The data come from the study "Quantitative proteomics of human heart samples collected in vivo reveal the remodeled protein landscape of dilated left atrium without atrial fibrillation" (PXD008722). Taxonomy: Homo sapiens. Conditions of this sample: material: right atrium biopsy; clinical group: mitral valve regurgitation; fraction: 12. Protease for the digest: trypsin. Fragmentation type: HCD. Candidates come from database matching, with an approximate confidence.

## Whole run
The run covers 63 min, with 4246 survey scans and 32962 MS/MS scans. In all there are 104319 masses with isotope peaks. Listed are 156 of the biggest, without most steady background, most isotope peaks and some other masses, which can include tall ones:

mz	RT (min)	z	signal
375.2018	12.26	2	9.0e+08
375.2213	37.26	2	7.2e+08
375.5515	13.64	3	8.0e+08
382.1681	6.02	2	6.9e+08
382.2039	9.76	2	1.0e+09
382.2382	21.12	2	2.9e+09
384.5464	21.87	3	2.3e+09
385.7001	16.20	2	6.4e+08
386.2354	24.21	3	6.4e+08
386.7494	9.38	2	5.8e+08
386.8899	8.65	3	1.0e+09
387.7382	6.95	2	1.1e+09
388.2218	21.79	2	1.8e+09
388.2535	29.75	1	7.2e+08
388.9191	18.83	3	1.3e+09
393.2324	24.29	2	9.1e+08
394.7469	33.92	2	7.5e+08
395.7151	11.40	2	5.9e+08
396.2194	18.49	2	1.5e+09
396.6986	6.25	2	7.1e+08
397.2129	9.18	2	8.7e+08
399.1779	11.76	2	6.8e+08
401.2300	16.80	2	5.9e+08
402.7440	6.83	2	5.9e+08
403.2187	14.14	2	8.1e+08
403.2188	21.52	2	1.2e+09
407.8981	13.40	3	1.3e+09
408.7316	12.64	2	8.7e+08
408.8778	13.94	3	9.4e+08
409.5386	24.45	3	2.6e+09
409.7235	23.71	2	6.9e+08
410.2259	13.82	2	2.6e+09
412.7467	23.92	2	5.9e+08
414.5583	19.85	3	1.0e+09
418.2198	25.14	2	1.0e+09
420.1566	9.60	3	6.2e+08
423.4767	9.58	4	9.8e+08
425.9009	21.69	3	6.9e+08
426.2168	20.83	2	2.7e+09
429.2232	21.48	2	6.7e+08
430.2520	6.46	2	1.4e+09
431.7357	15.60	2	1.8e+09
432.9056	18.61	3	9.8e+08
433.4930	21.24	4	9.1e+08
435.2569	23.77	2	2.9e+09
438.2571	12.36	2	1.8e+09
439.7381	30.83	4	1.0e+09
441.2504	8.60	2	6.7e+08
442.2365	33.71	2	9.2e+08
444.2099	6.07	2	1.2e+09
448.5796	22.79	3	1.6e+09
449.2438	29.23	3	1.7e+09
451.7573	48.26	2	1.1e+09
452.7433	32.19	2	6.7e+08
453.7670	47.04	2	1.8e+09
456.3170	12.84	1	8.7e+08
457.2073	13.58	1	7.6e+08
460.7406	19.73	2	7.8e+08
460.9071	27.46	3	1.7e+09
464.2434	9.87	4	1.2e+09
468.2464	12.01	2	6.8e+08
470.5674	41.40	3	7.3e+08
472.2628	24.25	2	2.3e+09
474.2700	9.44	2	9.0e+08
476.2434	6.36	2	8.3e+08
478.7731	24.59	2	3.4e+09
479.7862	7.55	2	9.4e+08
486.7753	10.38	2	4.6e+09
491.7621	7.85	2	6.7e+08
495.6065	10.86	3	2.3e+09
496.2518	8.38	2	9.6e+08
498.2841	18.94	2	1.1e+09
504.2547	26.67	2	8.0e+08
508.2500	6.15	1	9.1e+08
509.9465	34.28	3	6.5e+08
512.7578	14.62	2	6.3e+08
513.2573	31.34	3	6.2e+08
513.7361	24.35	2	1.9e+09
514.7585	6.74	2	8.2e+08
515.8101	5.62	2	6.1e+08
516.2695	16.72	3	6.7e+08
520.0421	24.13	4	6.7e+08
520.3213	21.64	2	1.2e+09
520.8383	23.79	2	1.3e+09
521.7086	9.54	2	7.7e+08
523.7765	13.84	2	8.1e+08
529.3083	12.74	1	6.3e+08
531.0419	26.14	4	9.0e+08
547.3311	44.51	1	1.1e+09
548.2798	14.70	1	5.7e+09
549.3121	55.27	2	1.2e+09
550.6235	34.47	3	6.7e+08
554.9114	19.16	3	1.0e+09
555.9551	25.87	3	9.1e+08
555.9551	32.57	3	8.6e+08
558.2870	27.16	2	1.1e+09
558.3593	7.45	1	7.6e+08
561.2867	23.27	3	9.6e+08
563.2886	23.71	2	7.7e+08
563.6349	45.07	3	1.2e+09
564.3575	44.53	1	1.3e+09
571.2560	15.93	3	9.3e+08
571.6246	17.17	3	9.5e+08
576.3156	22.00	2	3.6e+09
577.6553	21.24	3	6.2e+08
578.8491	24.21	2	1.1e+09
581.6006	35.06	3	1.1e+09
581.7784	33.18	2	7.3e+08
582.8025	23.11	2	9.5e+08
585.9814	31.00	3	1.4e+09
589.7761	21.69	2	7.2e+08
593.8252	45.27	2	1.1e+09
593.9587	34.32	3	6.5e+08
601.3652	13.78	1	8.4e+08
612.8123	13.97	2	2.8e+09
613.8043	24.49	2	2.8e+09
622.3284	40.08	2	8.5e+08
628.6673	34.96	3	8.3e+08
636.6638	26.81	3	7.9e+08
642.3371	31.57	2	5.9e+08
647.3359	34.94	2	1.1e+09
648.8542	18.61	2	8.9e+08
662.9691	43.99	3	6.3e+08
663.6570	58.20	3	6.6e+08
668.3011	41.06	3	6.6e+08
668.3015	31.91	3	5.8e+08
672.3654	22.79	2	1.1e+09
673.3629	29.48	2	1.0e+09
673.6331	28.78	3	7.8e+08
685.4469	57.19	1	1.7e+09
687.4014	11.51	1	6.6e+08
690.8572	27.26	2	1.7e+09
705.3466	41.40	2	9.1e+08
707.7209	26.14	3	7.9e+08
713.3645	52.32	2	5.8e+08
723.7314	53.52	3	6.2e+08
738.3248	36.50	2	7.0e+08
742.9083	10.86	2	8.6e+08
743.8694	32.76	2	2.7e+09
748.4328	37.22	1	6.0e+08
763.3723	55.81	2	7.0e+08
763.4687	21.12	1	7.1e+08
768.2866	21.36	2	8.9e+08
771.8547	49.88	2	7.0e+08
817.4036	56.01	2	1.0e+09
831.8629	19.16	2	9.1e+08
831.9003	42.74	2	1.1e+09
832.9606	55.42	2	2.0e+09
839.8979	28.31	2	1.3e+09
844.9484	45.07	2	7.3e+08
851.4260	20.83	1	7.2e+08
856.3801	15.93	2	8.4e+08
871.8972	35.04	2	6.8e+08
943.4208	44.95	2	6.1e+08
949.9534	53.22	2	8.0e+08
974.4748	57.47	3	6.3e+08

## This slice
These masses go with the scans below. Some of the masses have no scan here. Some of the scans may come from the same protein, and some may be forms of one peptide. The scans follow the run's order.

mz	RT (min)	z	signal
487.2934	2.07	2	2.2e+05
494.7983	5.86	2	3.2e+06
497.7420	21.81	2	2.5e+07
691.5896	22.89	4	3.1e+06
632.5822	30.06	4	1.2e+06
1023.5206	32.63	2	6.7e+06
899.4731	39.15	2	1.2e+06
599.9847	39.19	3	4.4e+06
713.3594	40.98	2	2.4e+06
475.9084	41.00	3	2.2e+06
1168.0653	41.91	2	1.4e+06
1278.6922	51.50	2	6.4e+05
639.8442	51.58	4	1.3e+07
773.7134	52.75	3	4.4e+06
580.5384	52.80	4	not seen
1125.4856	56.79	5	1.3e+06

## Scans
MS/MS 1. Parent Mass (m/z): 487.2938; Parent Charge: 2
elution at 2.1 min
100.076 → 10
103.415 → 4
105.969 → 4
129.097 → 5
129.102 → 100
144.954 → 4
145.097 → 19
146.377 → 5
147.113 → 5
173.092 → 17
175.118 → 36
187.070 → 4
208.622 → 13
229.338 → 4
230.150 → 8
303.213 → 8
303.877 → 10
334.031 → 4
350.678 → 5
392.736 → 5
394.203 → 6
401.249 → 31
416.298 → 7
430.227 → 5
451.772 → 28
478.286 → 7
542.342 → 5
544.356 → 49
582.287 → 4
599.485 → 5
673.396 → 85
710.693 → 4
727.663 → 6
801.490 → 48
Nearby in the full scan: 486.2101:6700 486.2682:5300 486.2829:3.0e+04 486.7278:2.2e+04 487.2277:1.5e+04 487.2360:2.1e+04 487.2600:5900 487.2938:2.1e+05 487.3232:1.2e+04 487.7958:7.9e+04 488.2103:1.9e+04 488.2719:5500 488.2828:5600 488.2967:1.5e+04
Proposed peptide: unidentified

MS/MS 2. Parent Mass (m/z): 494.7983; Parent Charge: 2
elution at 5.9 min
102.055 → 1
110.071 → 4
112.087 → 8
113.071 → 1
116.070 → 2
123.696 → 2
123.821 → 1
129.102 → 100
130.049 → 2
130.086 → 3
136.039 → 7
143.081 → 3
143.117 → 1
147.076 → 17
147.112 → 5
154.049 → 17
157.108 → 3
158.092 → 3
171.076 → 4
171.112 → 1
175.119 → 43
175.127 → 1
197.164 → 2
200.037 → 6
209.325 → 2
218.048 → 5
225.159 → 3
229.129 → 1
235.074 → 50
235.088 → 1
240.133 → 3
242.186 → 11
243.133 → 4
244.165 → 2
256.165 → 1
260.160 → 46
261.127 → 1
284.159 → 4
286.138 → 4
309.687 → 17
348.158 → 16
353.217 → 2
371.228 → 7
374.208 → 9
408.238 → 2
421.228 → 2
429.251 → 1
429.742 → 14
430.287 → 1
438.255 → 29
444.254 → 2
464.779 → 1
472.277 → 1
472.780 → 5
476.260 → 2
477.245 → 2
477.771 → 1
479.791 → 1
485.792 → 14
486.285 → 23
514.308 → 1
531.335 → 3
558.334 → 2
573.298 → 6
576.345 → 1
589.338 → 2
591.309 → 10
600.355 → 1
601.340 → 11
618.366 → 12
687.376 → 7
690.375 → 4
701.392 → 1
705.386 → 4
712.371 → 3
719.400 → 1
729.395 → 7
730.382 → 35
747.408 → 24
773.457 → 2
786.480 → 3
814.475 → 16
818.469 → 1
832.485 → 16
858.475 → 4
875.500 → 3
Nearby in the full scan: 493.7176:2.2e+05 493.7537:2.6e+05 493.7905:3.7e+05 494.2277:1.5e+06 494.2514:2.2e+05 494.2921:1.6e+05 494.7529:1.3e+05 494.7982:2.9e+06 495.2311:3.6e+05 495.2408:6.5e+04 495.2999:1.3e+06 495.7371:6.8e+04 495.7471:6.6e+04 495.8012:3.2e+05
Proposed peptide: LKESTVRR
Confidence: strong
Protein: Sorting nexin-3 (SNX3, O60493)
Fragment ions:
E immonium 102.055
R-NH3 immonium 112.087
y1-H2O+ 157.108
y1-NH3+ 158.092
y1+ 175.119
b2-NH3+ 225.159
b2+ 242.186
y5++ 309.687
b3-H2O+ 353.217
b3+ 371.228
y6++ 374.208
y7-H2O++ 429.251
y7-NH3++ 429.742
y3+ 430.287
y7++ 438.255
int(STVR) 444.254
p-H2O++ 485.792
p-NH3++ 486.285
y4-NH3+ 514.308
y4+ 531.335
y5-H2O+ 600.355
y5-NH3+ 601.340
y5+ 618.366
y6-H2O+ 729.395
y6-NH3+ 730.382
y6+ 747.408
a7+ 786.480
b7+ 814.475
y7-NH3+ 858.475
y7+ 875.500

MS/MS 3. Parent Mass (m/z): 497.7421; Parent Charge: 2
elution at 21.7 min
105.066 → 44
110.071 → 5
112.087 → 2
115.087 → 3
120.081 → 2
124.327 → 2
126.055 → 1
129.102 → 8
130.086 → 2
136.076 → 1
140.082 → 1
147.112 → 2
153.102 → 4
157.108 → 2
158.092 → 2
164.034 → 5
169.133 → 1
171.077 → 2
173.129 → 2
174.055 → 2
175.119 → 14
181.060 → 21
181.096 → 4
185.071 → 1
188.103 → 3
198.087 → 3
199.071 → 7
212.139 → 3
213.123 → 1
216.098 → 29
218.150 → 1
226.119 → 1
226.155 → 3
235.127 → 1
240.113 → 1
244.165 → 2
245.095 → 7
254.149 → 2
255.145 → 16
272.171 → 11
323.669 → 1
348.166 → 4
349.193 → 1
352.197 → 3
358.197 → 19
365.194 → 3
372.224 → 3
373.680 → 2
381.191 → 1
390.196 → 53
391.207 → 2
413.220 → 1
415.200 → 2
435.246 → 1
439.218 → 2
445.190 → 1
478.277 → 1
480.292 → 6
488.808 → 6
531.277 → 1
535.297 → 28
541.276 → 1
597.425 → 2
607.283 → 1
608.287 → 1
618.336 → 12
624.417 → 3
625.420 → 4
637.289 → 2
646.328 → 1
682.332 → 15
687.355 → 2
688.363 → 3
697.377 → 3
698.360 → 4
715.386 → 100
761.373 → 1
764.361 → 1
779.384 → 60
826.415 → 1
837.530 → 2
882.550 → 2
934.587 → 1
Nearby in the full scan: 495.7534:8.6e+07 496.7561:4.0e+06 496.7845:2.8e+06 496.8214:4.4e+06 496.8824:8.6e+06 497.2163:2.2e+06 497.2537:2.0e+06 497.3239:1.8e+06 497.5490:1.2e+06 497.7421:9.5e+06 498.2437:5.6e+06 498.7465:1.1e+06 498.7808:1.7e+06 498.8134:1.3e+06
Proposed peptide: SQPM(ox)GLW(kyn)R
Confidence: strong
Protein: Zinc-alpha-2-glycoprotein (AZGP1, P25311)
Fragment ions:
R-NH3 immonium 112.087
y1-H2O+ 157.108
y1-NH3+ 158.092
y1+ 175.119
a2+ 188.103
b2-H2O+ 198.087
b2-NH3+ 199.071
b2+ 216.098
y2-NH3+ 348.166
y6-CH4SO++ 358.197
y2+ 365.194
y6++ 390.196
int(PM(ox)GL) 415.200
y3+ 478.277
y4+ 535.297
y5-CH4SO+ 618.336
y5+ 682.332
y6-CH4SO+ 715.386
y6+ 779.384

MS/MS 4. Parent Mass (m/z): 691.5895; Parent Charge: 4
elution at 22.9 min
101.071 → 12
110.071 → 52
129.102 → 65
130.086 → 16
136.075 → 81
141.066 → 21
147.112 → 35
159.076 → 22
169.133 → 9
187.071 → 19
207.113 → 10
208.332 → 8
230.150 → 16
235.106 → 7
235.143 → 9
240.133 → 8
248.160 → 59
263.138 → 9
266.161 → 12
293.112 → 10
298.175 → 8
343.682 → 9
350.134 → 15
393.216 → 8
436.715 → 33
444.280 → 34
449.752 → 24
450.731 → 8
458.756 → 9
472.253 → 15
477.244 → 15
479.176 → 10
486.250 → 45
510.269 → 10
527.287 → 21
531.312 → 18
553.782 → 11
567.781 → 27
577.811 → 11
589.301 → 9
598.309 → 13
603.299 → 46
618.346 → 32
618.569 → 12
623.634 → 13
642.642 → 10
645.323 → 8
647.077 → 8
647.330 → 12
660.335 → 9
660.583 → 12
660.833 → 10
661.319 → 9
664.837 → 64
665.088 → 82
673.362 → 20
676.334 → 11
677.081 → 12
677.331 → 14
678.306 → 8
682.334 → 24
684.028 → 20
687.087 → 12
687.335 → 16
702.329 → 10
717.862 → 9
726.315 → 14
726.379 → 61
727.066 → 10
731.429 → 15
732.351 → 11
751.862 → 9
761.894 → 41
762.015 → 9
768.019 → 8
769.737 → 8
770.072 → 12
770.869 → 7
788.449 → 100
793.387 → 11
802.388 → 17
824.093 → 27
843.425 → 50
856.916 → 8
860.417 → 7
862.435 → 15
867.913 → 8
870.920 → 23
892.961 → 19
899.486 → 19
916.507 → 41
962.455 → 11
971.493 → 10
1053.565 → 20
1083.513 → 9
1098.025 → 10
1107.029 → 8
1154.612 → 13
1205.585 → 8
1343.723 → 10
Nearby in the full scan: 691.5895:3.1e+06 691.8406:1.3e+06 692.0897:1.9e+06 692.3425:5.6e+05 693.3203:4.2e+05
Proposed peptide: no reliable match

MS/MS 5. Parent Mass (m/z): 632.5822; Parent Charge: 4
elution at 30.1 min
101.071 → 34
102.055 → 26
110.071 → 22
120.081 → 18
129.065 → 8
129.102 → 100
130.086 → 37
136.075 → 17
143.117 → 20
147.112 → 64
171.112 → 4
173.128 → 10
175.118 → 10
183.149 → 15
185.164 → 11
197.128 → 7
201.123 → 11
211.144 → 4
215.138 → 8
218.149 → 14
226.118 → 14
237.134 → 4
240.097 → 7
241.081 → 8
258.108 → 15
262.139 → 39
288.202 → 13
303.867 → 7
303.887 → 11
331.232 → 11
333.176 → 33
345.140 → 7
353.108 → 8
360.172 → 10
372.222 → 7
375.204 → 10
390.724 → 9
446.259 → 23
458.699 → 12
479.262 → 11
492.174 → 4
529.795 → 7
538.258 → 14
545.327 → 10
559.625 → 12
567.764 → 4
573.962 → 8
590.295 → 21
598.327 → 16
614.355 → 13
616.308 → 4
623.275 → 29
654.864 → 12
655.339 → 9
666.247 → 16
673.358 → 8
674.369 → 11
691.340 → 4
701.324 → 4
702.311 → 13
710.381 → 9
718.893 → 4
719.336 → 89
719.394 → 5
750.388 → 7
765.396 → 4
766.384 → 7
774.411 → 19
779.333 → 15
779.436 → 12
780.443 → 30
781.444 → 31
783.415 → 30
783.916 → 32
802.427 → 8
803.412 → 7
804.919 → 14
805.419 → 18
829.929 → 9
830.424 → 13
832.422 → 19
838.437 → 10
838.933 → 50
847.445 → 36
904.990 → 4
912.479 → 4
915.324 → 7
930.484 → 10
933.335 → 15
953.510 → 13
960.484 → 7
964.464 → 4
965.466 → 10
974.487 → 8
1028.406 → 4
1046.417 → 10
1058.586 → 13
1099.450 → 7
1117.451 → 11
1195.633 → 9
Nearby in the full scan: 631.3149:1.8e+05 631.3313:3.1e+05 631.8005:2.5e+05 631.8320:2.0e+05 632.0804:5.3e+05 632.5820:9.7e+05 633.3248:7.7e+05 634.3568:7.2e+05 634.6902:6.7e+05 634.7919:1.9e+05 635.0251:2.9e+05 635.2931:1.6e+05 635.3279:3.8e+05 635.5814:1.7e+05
Proposed peptide: KVM(ox)SQEIQEQLHKQQEVIADK selected as M+2
Confidence: very strong
Protein: Cytoplasmic dynein 1 heavy chain 1 (DYNC1H1, Q14204)
Fragment ions:
Q immonium 101.071
E immonium 102.055
H immonium 110.071
y1-H2O+ 129.102
y1-NH3+ 130.086
y1+ 147.112
b2-NH3+ 211.144
int(QE-H2O) 240.097
int(QE) 258.108
y2+ 262.139
y3+ 333.176
int(SQE) 345.140
b6++ 360.172
b3+ 375.204
y4+ 446.259
int(M(ox)SQE) 492.174
y9++ 529.795
y5+ 545.327
b5+ 590.295
y10++ 598.327
y11++ 654.864
b6-CH4SO+ 655.339
y6+ 674.369
a6+ 691.340
b6-H2O+ 701.324
b6-NH3+ 702.311
y12-NH3++ 710.381
y12++ 718.893
b6+ 719.336
y12++ iso1 719.394
y13-H2O++ 774.411
y13++ 783.415
y13++ iso1 783.916
y7+ 802.427
b7+ 832.422
y14-H2O++ 838.437
y14-NH3++ 838.933
y14++ 847.445
y8-H2O+ 912.479
y8+ 930.484
b8+ 960.484
y9+ 1058.586
y10+ 1195.633

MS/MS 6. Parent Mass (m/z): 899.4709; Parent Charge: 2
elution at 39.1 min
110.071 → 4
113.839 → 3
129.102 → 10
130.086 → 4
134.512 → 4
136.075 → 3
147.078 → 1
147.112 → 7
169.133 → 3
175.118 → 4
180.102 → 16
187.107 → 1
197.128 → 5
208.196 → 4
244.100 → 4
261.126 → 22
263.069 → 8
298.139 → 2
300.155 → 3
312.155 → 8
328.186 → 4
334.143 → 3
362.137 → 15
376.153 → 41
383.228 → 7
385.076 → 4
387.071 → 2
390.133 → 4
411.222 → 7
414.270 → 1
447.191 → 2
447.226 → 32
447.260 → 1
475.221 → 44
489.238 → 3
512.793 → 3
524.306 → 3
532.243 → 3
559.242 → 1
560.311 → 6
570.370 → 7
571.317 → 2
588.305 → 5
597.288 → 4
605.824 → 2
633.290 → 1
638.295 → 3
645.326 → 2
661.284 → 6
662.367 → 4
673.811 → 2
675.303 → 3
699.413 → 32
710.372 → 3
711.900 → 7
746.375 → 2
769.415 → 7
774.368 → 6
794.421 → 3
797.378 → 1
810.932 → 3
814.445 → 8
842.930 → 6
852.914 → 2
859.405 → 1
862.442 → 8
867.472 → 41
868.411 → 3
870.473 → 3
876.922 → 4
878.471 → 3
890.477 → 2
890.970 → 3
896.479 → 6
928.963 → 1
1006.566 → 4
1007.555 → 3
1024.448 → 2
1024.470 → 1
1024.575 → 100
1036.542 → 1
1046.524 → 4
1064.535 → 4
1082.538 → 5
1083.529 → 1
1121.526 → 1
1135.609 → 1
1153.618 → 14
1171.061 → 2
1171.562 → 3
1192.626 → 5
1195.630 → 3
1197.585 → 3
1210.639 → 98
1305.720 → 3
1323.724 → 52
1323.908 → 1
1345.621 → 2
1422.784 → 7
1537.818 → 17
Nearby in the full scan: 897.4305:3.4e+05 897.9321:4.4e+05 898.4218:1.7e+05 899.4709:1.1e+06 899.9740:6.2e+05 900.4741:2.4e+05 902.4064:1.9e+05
Proposed peptide: IM(ox)N(deam)VIGEPIDERGPIK
Confidence: very strong
Protein: ATP synthase F(1) complex subunit beta, mitochondrial (ATP5F1B, P06576)
Fragment ions:
y1-H2O+ 129.102
y1-NH3+ 130.086
y1+ 147.112
b2-CH4SO+ 197.128
b2+ 261.126
int(M(ox)N(deam)) 263.069
int(IGE) 300.155
b3-CH4SO+ 312.155
int(N(deam)VI) 328.186
int(M(ox)N(deam)V) 362.137
b3+ 376.153
b4-CH4SO+ 411.222
y4+ 414.270
a4+ 447.226
b4+ 475.221
y9++ 512.793
b5-CH4SO+ 524.306
a5+ 560.311
y5+ 570.370
b5+ 588.305
y11++ 605.824
b6+ 645.326
y12++ 662.367
y6+ 699.413
b7-CH4SO+ 710.372
y13++ 711.900
a7+ 746.375
y14++ 769.415
b7+ 774.368
y15-CH4SO++ 810.932
y7+ 814.445
y15++ 842.930
p-CH4SO++ 867.472
y9-H2O+ 1006.566
y9-NH3+ 1007.555
y9+ 1024.575
y10-H2O+ 1135.609
y10+ 1153.618
y11-H2O+ 1192.626
y11+ 1210.639
y12-H2O+ 1305.720
y12+ 1323.724
y13+ 1422.784
y14+ 1537.818

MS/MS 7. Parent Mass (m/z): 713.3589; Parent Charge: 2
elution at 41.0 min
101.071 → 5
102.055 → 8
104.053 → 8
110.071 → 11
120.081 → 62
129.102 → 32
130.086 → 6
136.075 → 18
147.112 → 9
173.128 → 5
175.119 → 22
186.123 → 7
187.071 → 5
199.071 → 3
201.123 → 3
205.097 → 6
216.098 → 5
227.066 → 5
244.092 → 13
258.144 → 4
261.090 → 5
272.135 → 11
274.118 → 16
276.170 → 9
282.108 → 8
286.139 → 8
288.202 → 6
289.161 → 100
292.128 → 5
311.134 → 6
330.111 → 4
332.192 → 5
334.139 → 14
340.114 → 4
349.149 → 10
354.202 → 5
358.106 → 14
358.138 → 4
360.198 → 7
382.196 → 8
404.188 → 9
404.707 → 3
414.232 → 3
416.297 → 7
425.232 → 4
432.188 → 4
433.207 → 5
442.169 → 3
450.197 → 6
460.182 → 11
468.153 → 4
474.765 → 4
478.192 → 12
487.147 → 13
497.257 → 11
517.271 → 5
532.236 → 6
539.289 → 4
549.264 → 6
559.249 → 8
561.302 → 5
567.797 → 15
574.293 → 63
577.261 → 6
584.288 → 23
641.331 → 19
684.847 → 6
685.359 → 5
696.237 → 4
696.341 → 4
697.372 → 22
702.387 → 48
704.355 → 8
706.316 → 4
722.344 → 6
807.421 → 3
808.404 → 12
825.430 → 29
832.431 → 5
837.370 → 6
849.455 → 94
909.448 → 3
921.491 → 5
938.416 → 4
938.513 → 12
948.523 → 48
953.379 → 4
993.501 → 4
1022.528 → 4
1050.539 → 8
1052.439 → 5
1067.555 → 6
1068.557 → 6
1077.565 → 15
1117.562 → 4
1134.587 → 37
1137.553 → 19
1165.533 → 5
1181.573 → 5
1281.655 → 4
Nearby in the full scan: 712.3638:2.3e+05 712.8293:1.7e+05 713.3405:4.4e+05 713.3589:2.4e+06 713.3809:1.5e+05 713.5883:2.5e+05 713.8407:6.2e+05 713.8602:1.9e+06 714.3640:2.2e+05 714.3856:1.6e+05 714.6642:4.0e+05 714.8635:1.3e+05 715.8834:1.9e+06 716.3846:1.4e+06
Proposed peptide: GSFGEVFKGIDNR
Confidence: very strong
Protein: Isoform A of Serine/threonine-protein kinase 24 (STK24, Q9Y6E0-2) (or a close relative)
Fragment ions:
E immonium 102.055
F immonium 120.081
y1+ 175.119
int(KG) 186.123
int(GE) 187.071
int(FG) 205.097
y2-NH3+ 272.135
b3-H2O+ 274.118
int(FK) 276.170
int(GEV) 286.139
y2+ 289.161
b3+ 292.128
int(FGE) 334.139
b4+ 349.149
y3+ 404.188
int(KGID) 414.232
y7++ 425.232
int(FGEV) 433.207
a5+ 450.197
b5-H2O+ 460.182
y8++ 474.765
b5+ 478.192
y4+ 517.271
y9++ 539.289
a6+ 549.264
b6-H2O+ 559.249
y10++ 567.797
y5+ 574.293
b6+ 577.261
y11++ 641.331
y12++ 684.847
y6-NH3+ 685.359
y6+ 702.387
p-H2O++ 704.355
b7-H2O+ 706.316
y7-NH3+ 832.431
y7+ 849.455
b9+ 909.448
y8+ 948.523
b10+ 1022.528
y9+ 1077.565
y10-NH3+ 1117.562
y10+ 1134.587
b11+ 1137.553
y11+ 1281.655

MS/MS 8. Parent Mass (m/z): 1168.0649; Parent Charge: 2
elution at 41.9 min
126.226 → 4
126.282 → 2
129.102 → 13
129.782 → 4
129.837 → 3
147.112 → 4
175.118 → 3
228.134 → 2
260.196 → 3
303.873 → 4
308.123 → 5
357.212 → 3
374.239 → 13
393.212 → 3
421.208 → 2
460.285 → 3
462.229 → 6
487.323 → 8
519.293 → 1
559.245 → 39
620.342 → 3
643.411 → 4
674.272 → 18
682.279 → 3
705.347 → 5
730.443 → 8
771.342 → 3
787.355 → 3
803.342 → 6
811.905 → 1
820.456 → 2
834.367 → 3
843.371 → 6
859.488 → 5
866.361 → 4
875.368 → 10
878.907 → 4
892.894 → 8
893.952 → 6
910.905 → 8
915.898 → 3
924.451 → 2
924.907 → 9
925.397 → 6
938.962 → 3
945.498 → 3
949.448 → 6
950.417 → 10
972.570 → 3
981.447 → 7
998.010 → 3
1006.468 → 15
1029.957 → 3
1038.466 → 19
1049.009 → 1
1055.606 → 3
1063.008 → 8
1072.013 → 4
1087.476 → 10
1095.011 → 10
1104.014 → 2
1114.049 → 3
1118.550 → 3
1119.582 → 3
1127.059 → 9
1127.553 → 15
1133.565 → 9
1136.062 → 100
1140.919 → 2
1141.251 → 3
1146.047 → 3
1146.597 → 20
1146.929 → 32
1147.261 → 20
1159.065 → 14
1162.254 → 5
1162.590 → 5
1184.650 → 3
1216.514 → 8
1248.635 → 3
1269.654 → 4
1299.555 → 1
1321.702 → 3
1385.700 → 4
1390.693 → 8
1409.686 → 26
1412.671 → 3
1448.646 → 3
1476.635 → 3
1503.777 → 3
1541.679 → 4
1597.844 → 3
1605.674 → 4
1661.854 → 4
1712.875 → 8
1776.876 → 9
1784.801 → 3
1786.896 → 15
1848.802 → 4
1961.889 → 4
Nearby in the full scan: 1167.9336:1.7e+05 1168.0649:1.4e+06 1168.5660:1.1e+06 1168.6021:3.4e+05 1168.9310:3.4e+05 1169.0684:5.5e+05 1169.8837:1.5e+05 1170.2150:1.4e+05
Proposed peptide: TREGN(deam)DLYHEM(ox)IESGVINLK
Confidence: very strong
Protein: ATP synthase F(1) complex subunit beta, mitochondrial (ATP5F1B, P06576)
Fragment ions:
y1-H2O+ 129.102
y1+ 147.112
y2+ 260.196
y3-NH3+ 357.212
y3+ 374.239
y4+ 487.323
b5+ 559.245
y6+ 643.411
b6+ 674.272
b11++ 682.279
y7+ 730.443
b7+ 787.355
b13++ 803.342
y8+ 859.488
b15-H2O++ 866.361
b15++ 875.368
b16-H2O++ 915.898
b16++ 924.907
b8+ 950.417
y9+ 972.570
b17++ 981.447
b18-NH3++ 1029.957
b18++ 1038.466
y10-CH4SO+ 1055.606
b9+ 1087.476
b19++ 1095.011
p-CH4SO++ 1136.062
p-H2O++ 1159.065
y11-CH4SO+ 1184.650
b10+ 1216.514
y11+ 1248.635
b11-CH4SO+ 1299.555
y12-CH4SO+ 1321.702
y12+ 1385.700
a12+ 1448.646
b12+ 1476.635
b13-CH4SO+ 1541.679
y14-CH4SO+ 1597.844
b13+ 1605.674
y14+ 1661.854
y15-CH4SO+ 1712.875
y15+ 1776.876
b16-CH4SO+ 1784.801
b16+ 1848.802
b17+ 1961.889

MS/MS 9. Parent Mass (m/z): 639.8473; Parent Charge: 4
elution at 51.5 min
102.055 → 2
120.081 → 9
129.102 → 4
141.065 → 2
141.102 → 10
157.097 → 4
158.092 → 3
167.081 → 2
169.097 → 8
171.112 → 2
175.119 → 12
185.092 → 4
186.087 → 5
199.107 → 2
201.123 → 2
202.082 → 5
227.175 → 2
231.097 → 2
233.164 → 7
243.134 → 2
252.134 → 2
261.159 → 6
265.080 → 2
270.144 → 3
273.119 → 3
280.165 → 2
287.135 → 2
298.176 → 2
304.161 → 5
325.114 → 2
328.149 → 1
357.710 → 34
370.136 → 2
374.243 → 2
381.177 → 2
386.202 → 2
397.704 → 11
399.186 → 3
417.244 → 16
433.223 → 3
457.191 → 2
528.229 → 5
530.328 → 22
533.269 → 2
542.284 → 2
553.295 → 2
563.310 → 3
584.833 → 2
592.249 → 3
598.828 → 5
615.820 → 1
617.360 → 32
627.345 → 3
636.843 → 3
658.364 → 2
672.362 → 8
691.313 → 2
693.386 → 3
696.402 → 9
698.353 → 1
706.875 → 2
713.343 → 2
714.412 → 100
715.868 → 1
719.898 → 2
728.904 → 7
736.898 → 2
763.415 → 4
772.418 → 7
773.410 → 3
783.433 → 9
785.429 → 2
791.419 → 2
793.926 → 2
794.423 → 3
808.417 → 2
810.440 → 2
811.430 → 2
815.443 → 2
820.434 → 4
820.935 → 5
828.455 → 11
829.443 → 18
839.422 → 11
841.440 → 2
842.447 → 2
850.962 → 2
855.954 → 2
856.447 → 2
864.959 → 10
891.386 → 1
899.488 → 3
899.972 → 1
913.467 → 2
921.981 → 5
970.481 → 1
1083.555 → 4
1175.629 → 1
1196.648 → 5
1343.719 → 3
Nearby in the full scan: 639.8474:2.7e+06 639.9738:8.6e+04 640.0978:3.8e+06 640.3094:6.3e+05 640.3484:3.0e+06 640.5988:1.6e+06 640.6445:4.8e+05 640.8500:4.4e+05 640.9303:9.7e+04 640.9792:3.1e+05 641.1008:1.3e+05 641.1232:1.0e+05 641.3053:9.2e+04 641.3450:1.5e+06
Proposed peptide: APTEEGKKELLFLSNANPSLLER
Confidence: very strong
Protein: Small ribosomal subunit protein mS29 (DAP3, P51398)
Fragment ions:
E immonium 102.055
F immonium 120.081
a2+ 141.102
int(PS-CO) 157.097
y1-NH3+ 158.092
int(PS-H2O) 167.081
b2+ 169.097
int(PT-CO) 171.112
y1+ 175.119
int(PS) 185.092
int(NA) 186.087
int(PT) 199.107
int(LS) 201.123
int(SN) 202.082
int(LL) 227.175
int(TE) 231.097
int(LF-CO) 233.164
int(EL) 243.134
b3-H2O+ 252.134
int(LF) 261.159
b3+ 270.144
int(SNA) 273.119
int(PSL-H2O) 280.165
y2-NH3+ 287.135
int(PSL) 298.176
y2+ 304.161
int(PTE) 328.149
y6++ 357.710
int(LLF) 374.243
b4-H2O+ 381.177
int(LSNA) 386.202
b4+ 399.186
y3+ 417.244
int(PTEE) 457.191
b5+ 528.229
y4+ 530.328
b10++ 542.284
b15+++ 553.295
b11++ 598.828
y5+ 617.360
b12++ 672.362
y6-H2O+ 696.402
b7+ 713.343
y6+ 714.412
b13-H2O++ 719.898
b13++ 728.904
b14-H2O++ 763.415
b14++ 772.418
y14-NH3++ 785.429
y7-H2O+ 810.440
y7-NH3+ 811.430
b15-H2O++ 820.434
b15-NH3++ 820.935
y7+ 828.455
b15++ 829.443
b8+ 841.440
b16-H2O++ 855.954
b16-NH3++ 856.447
b16++ 864.959
y8+ 899.488
b17-NH3++ 913.467
b17++ 921.981
b9+ 970.481
b10+ 1083.555
b11+ 1196.648
b12+ 1343.719

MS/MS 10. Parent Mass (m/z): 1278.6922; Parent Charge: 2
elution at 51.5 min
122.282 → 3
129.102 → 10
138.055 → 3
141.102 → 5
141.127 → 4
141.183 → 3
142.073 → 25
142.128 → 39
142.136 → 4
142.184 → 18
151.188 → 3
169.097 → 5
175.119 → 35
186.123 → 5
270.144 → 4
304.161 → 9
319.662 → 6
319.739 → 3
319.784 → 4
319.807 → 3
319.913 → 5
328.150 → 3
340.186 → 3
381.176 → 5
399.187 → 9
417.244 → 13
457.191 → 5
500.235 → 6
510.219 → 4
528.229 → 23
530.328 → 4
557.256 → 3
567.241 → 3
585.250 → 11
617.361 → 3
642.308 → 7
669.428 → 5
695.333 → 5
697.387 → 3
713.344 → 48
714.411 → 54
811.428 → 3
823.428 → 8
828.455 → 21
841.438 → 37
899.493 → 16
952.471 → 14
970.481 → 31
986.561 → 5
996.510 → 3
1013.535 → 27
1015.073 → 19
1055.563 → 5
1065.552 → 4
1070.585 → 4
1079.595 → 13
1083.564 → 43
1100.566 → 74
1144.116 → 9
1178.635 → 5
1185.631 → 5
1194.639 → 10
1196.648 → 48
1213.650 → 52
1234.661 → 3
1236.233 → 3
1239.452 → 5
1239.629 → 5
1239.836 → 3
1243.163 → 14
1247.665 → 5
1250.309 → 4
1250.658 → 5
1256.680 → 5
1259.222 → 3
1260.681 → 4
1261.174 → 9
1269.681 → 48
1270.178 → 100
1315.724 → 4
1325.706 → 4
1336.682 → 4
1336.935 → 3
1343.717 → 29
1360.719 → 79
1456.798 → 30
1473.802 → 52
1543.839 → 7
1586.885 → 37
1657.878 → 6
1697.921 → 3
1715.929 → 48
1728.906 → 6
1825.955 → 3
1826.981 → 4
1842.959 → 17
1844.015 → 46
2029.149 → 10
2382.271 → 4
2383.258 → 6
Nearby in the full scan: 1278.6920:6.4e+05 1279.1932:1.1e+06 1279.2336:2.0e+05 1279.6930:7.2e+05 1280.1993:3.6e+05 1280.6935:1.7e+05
The same neutral mass as scan 9, at another charge and at about the same time. The peaks in common include scan 9's y1+, y2+, y3+, y4+, y5+, y6+, y7+ and y8+.
Proposed peptide: APTEEGKKELLFLSNANPSLLER
Confidence: very strong
Protein: Small ribosomal subunit protein mS29 (DAP3, P51398)
Fragment ions:
a2+ 141.102
b2+ 169.097
y1+ 175.119
int(GK) 186.123
b3+ 270.144
y2+ 304.161
int(PTE) 328.150
b4-H2O+ 381.176
b4+ 399.187
y3+ 417.244
int(PTEE) 457.191
a5+ 500.235
b5-H2O+ 510.219
b5+ 528.229
y4+ 530.328
a6+ 557.256
b6-H2O+ 567.241
b6+ 585.250
y5+ 617.361
int(PTEEGK) 642.308
b7-H2O+ 695.333
y6-NH3+ 697.387
b7+ 713.344
y6+ 714.411
y7-NH3+ 811.428
b8-H2O+ 823.428
y7+ 828.455
b8+ 841.438
y8+ 899.493
b9-H2O+ 952.471
b9+ 970.481
y17++ 986.561
y9-NH3+ 996.510
y9+ 1013.535
y18++ 1015.073
a10+ 1055.563
b10-H2O+ 1065.552
y19++ 1079.595
b10+ 1083.564
y10+ 1100.566
y20++ 1144.116
b11-H2O+ 1178.635
y21-H2O++ 1185.631
y21++ 1194.639
b11+ 1196.648
y11+ 1213.650
y22-NH3++ 1234.661
y22++ 1243.163
p-H2O++ 1269.681
p-NH3++ 1270.178
a12+ 1315.724
b12-H2O+ 1325.706
b12+ 1343.717
y12+ 1360.719
b13+ 1456.798
y13+ 1473.802
b14+ 1543.839
y14+ 1586.885
b15+ 1657.878
y15-H2O+ 1697.921
y15+ 1715.929
b16+ 1728.906
y16-NH3+ 1826.981
b17+ 1842.959
y16+ 1844.015
y18+ 2029.149

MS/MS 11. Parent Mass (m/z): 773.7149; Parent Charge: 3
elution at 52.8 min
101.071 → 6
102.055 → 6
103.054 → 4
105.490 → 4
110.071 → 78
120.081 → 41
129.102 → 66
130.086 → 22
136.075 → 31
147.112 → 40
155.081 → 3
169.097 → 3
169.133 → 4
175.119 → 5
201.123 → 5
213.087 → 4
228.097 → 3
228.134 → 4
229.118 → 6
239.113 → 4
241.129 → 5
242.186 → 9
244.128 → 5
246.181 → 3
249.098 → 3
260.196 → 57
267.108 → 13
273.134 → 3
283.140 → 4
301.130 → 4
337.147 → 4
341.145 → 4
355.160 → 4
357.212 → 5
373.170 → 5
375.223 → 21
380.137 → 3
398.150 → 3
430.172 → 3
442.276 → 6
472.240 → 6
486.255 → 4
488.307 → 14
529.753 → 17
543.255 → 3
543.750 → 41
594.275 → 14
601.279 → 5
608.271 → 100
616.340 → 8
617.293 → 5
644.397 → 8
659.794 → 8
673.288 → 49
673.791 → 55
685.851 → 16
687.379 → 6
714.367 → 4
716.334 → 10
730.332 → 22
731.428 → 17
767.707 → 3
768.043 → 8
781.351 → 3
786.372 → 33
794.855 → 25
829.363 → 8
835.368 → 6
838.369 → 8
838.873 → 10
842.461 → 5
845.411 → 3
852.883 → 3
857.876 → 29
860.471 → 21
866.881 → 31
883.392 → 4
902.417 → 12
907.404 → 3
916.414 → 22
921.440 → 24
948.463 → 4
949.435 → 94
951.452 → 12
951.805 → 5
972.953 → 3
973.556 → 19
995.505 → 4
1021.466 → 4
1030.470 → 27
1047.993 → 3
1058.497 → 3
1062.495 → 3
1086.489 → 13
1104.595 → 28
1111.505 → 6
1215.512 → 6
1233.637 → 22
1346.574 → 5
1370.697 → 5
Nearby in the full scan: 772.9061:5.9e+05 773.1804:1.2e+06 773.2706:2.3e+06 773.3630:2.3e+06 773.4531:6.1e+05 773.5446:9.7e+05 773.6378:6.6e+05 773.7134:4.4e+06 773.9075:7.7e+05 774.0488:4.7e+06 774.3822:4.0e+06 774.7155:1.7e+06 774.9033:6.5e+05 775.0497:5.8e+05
Relative to scan 8, the neutral mass is about 15.99 Da lighter. Recurring here: scan 8's y1+ and y2+. Moved by the same mass, divided by the ion's charge: that scan's b18++ to 1030.470.
Proposed peptide: TREGNDLYHEMIESGVIN(deam)LK
Confidence: very strong
Protein: ATP synthase F(1) complex subunit beta, mitochondrial (ATP5F1B, P06576)
Fragment ions:
E immonium 102.055
H immonium 110.071
y1-H2O+ 129.102
y1-NH3+ 130.086
Y immonium 136.075
y1+ 147.112
int(DL-CO) 201.123
int(DL) 229.118
int(HE-CO) 239.113
b2-NH3+ 241.129
y2-H2O+ 242.186
int(SGV) 244.128
int(HE-H2O) 249.098
y2+ 260.196
int(HE) 267.108
int(YH-CO) 273.134
int(YH) 301.130
b6++ 337.147
y7-H2O++ 357.212
int(ESGV) 373.170
y3+ 375.223
int(HEM-H2O) 380.137
int(HEM) 398.150
int(YHE) 430.172
y4+ 488.307
int(LYHE) 543.255
b9++ 543.750
b10++ 608.271
y6+ 644.397
b6+ 673.288
b11++ 673.791
y12++ 685.851
b12++ 730.332
y7+ 731.428
p-H2O+++ 767.707
p-NH3+++ 768.043
b7+ 786.372
b13++ 794.855
b14-H2O++ 829.363
b14++ 838.369
b14++ iso1 838.873
y8-H2O+ 842.461
b15-H2O++ 857.876
y8+ 860.471
b15++ 866.881
b16-H2O++ 907.404
b16++ 916.414
a8+ 921.440
b8+ 949.435
b17++ 972.953
y9+ 973.556
b18-H2O++ 1021.466
b18++ 1030.470
a9+ 1058.497
b9+ 1086.489
y10+ 1104.595
y11+ 1233.637
b11+ 1346.574
y12+ 1370.697

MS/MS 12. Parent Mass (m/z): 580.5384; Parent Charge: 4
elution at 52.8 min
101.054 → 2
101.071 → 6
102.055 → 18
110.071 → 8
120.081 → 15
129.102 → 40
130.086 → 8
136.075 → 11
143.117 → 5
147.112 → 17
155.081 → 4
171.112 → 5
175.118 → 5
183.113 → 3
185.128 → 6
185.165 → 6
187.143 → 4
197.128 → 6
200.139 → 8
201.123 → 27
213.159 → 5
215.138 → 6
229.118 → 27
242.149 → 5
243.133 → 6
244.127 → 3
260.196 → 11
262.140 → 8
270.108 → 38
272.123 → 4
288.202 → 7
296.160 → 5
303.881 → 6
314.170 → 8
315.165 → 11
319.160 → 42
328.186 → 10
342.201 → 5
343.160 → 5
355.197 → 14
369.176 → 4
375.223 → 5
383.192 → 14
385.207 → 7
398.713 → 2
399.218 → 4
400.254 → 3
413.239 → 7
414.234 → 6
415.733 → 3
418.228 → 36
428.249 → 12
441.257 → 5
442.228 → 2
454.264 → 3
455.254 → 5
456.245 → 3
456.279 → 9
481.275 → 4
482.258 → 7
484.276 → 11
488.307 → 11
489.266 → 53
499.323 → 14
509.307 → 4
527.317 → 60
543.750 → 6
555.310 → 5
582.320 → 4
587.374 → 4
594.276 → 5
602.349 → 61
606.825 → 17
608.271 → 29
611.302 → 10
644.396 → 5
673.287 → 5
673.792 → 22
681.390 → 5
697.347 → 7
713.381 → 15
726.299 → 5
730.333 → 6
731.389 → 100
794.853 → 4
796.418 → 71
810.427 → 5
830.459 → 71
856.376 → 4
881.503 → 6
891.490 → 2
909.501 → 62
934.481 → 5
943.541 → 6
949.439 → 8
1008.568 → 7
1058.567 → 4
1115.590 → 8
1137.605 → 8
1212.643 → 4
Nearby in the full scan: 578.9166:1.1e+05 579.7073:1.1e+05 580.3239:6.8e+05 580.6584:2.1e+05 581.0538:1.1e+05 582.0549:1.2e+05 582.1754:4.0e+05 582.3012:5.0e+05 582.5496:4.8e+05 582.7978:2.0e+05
The same neutral mass as scan 11, in a different charge state and at about the same time. Shared peaks include that scan's b11++, b12++, b13++, y1+, y2+, y3+, y4+ and y6+.
Proposed peptide: TREGNDLYHEMIESGVIN(deam)LK
Confidence: strong
Protein: ATP synthase F(1) complex subunit beta, mitochondrial (ATP5F1B, P06576)
Fragment ions:
E immonium 102.055
H immonium 110.071
y1-H2O+ 129.102
y1-NH3+ 130.086
Y immonium 136.075
y1+ 147.112
y2+ 260.196
y3+ 375.223
y4+ 488.307
b9++ 543.750
y5+ 587.374
b10++ 608.271
y6+ 644.396
b6+ 673.287
b11++ 673.792
b12++ 730.333
b13++ 794.853
b8+ 949.439

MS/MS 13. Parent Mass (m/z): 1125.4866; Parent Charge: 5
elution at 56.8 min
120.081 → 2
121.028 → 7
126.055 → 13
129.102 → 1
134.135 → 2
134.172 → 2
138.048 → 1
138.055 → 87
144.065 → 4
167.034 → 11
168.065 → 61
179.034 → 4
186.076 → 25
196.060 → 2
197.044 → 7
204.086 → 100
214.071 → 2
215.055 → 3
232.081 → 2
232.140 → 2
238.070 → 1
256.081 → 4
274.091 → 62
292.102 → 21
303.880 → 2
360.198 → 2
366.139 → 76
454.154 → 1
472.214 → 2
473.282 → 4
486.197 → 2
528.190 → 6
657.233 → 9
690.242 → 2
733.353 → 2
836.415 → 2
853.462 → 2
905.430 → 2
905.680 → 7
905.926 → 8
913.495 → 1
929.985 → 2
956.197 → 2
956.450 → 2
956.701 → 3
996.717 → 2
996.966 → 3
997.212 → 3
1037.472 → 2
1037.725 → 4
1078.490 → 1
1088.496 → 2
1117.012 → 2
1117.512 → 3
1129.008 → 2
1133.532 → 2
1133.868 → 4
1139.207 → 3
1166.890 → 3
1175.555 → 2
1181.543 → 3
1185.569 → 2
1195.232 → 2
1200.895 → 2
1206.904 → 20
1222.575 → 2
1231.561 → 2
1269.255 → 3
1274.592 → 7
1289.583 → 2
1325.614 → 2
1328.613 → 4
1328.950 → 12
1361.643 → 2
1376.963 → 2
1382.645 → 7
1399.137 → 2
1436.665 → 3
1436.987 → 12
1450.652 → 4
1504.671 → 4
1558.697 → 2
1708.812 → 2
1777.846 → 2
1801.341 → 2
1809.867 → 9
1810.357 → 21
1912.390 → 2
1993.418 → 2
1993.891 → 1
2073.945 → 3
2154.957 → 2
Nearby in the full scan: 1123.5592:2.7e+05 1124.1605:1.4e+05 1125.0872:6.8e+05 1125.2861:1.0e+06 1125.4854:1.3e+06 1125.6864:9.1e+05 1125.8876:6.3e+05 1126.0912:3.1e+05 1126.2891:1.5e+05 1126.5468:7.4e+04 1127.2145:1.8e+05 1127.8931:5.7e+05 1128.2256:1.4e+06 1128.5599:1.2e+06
Proposed peptide: AREDIFM(ox)ETLKDIVEYYNDSNGSHVLQGR carrying about 2206 Da of N-glycan of unsettled composition, taking the precursor as the M+2 isotope peak
Confidence: strong
Protein: Zinc-alpha-2-glycoprotein (AZGP1, P25311)
Fragment ions:
F immonium 120.081
HexNAc fragment 138.055
HexNAc fragment 144.065
HexNAc-2H2O 168.065
HexNAc-H2O 186.076
HexNAc 204.086
y2+ 232.140
NeuAc-H2O 274.091
NeuAc 292.102
y3+ 360.198
HexHexNAc 366.139
b4+ 472.214
y4+ 473.282
Hex2HexNAc 528.190
HexHexNAcNeuAc 657.233
b12++ 733.353
y8+ 853.462
Y1++++ 905.430
Y1++++ iso1 905.680
Y1++++ iso2 905.926
Y2++++ 956.197
Y2++++ iso1 956.450
Y2++++ iso2 956.701
Y3++++ 996.717
Y3++++ iso1 996.966
Y3++++ iso2 997.212
Y0+++ 1139.207
b19++ 1181.543
Y1+++ 1206.904
b10+ 1222.575
Y2+++ 1274.592
Y3+++ 1328.613
Y3+++ iso1 1328.950
Y1++ 1809.867
Y1++ iso1 1810.357

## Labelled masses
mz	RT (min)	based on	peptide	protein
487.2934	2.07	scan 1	no label	-
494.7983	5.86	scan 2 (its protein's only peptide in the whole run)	LKESTVRR	SNX3 (rests on one peptide)
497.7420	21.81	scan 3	SQPM(ox)GLW(kyn)R	AZGP1
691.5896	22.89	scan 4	no label	-
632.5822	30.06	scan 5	KVM(ox)SQEIQEQLHKQQEVIADK selected as M+2	DYNC1H1
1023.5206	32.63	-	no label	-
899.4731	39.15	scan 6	IM(ox)N(deam)VIGEPIDERGPIK	ATP5F1B
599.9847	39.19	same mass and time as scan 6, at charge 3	IM(ox)N(deam)VIGEPIDERGPIK	ATP5F1B
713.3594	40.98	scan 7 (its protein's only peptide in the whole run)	GSFGEVFKGIDNR	STK24 (or a close relative) (rests on one peptide)
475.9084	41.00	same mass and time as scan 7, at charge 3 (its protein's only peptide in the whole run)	GSFGEVFKGIDNR	STK24 (or a close relative) (rests on one peptide)
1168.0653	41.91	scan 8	TREGN(deam)DLYHEM(ox)IESGVINLK	ATP5F1B
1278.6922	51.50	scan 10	APTEEGKKELLFLSNANPSLLER	DAP3
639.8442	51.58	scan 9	APTEEGKKELLFLSNANPSLLER	DAP3
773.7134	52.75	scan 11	TREGNDLYHEMIESGVIN(deam)LK	ATP5F1B
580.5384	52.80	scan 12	TREGNDLYHEMIESGVIN(deam)LK	ATP5F1B
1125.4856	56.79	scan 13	AREDIFM(ox)ETLKDIVEYYNDSNGSHVLQGR, glycosylated (about 2206 Da of glycan, composition uncertain), taking the precursor as the M+2 isotope peak	AZGP1

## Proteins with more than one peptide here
- Scans 3 and 13: 2 peptides of Zinc-alpha-2-glycoprotein (AZGP1, P25311). These scans cover residues 68-75 and 92-120 of its 298 residues.
- Scans 6, 8, 11 and 12: 2 peptides of ATP synthase F(1) complex subunit beta, mitochondrial (ATP5F1B, P06576). These scans cover residues 144-159 and 240-259 of its 529 residues.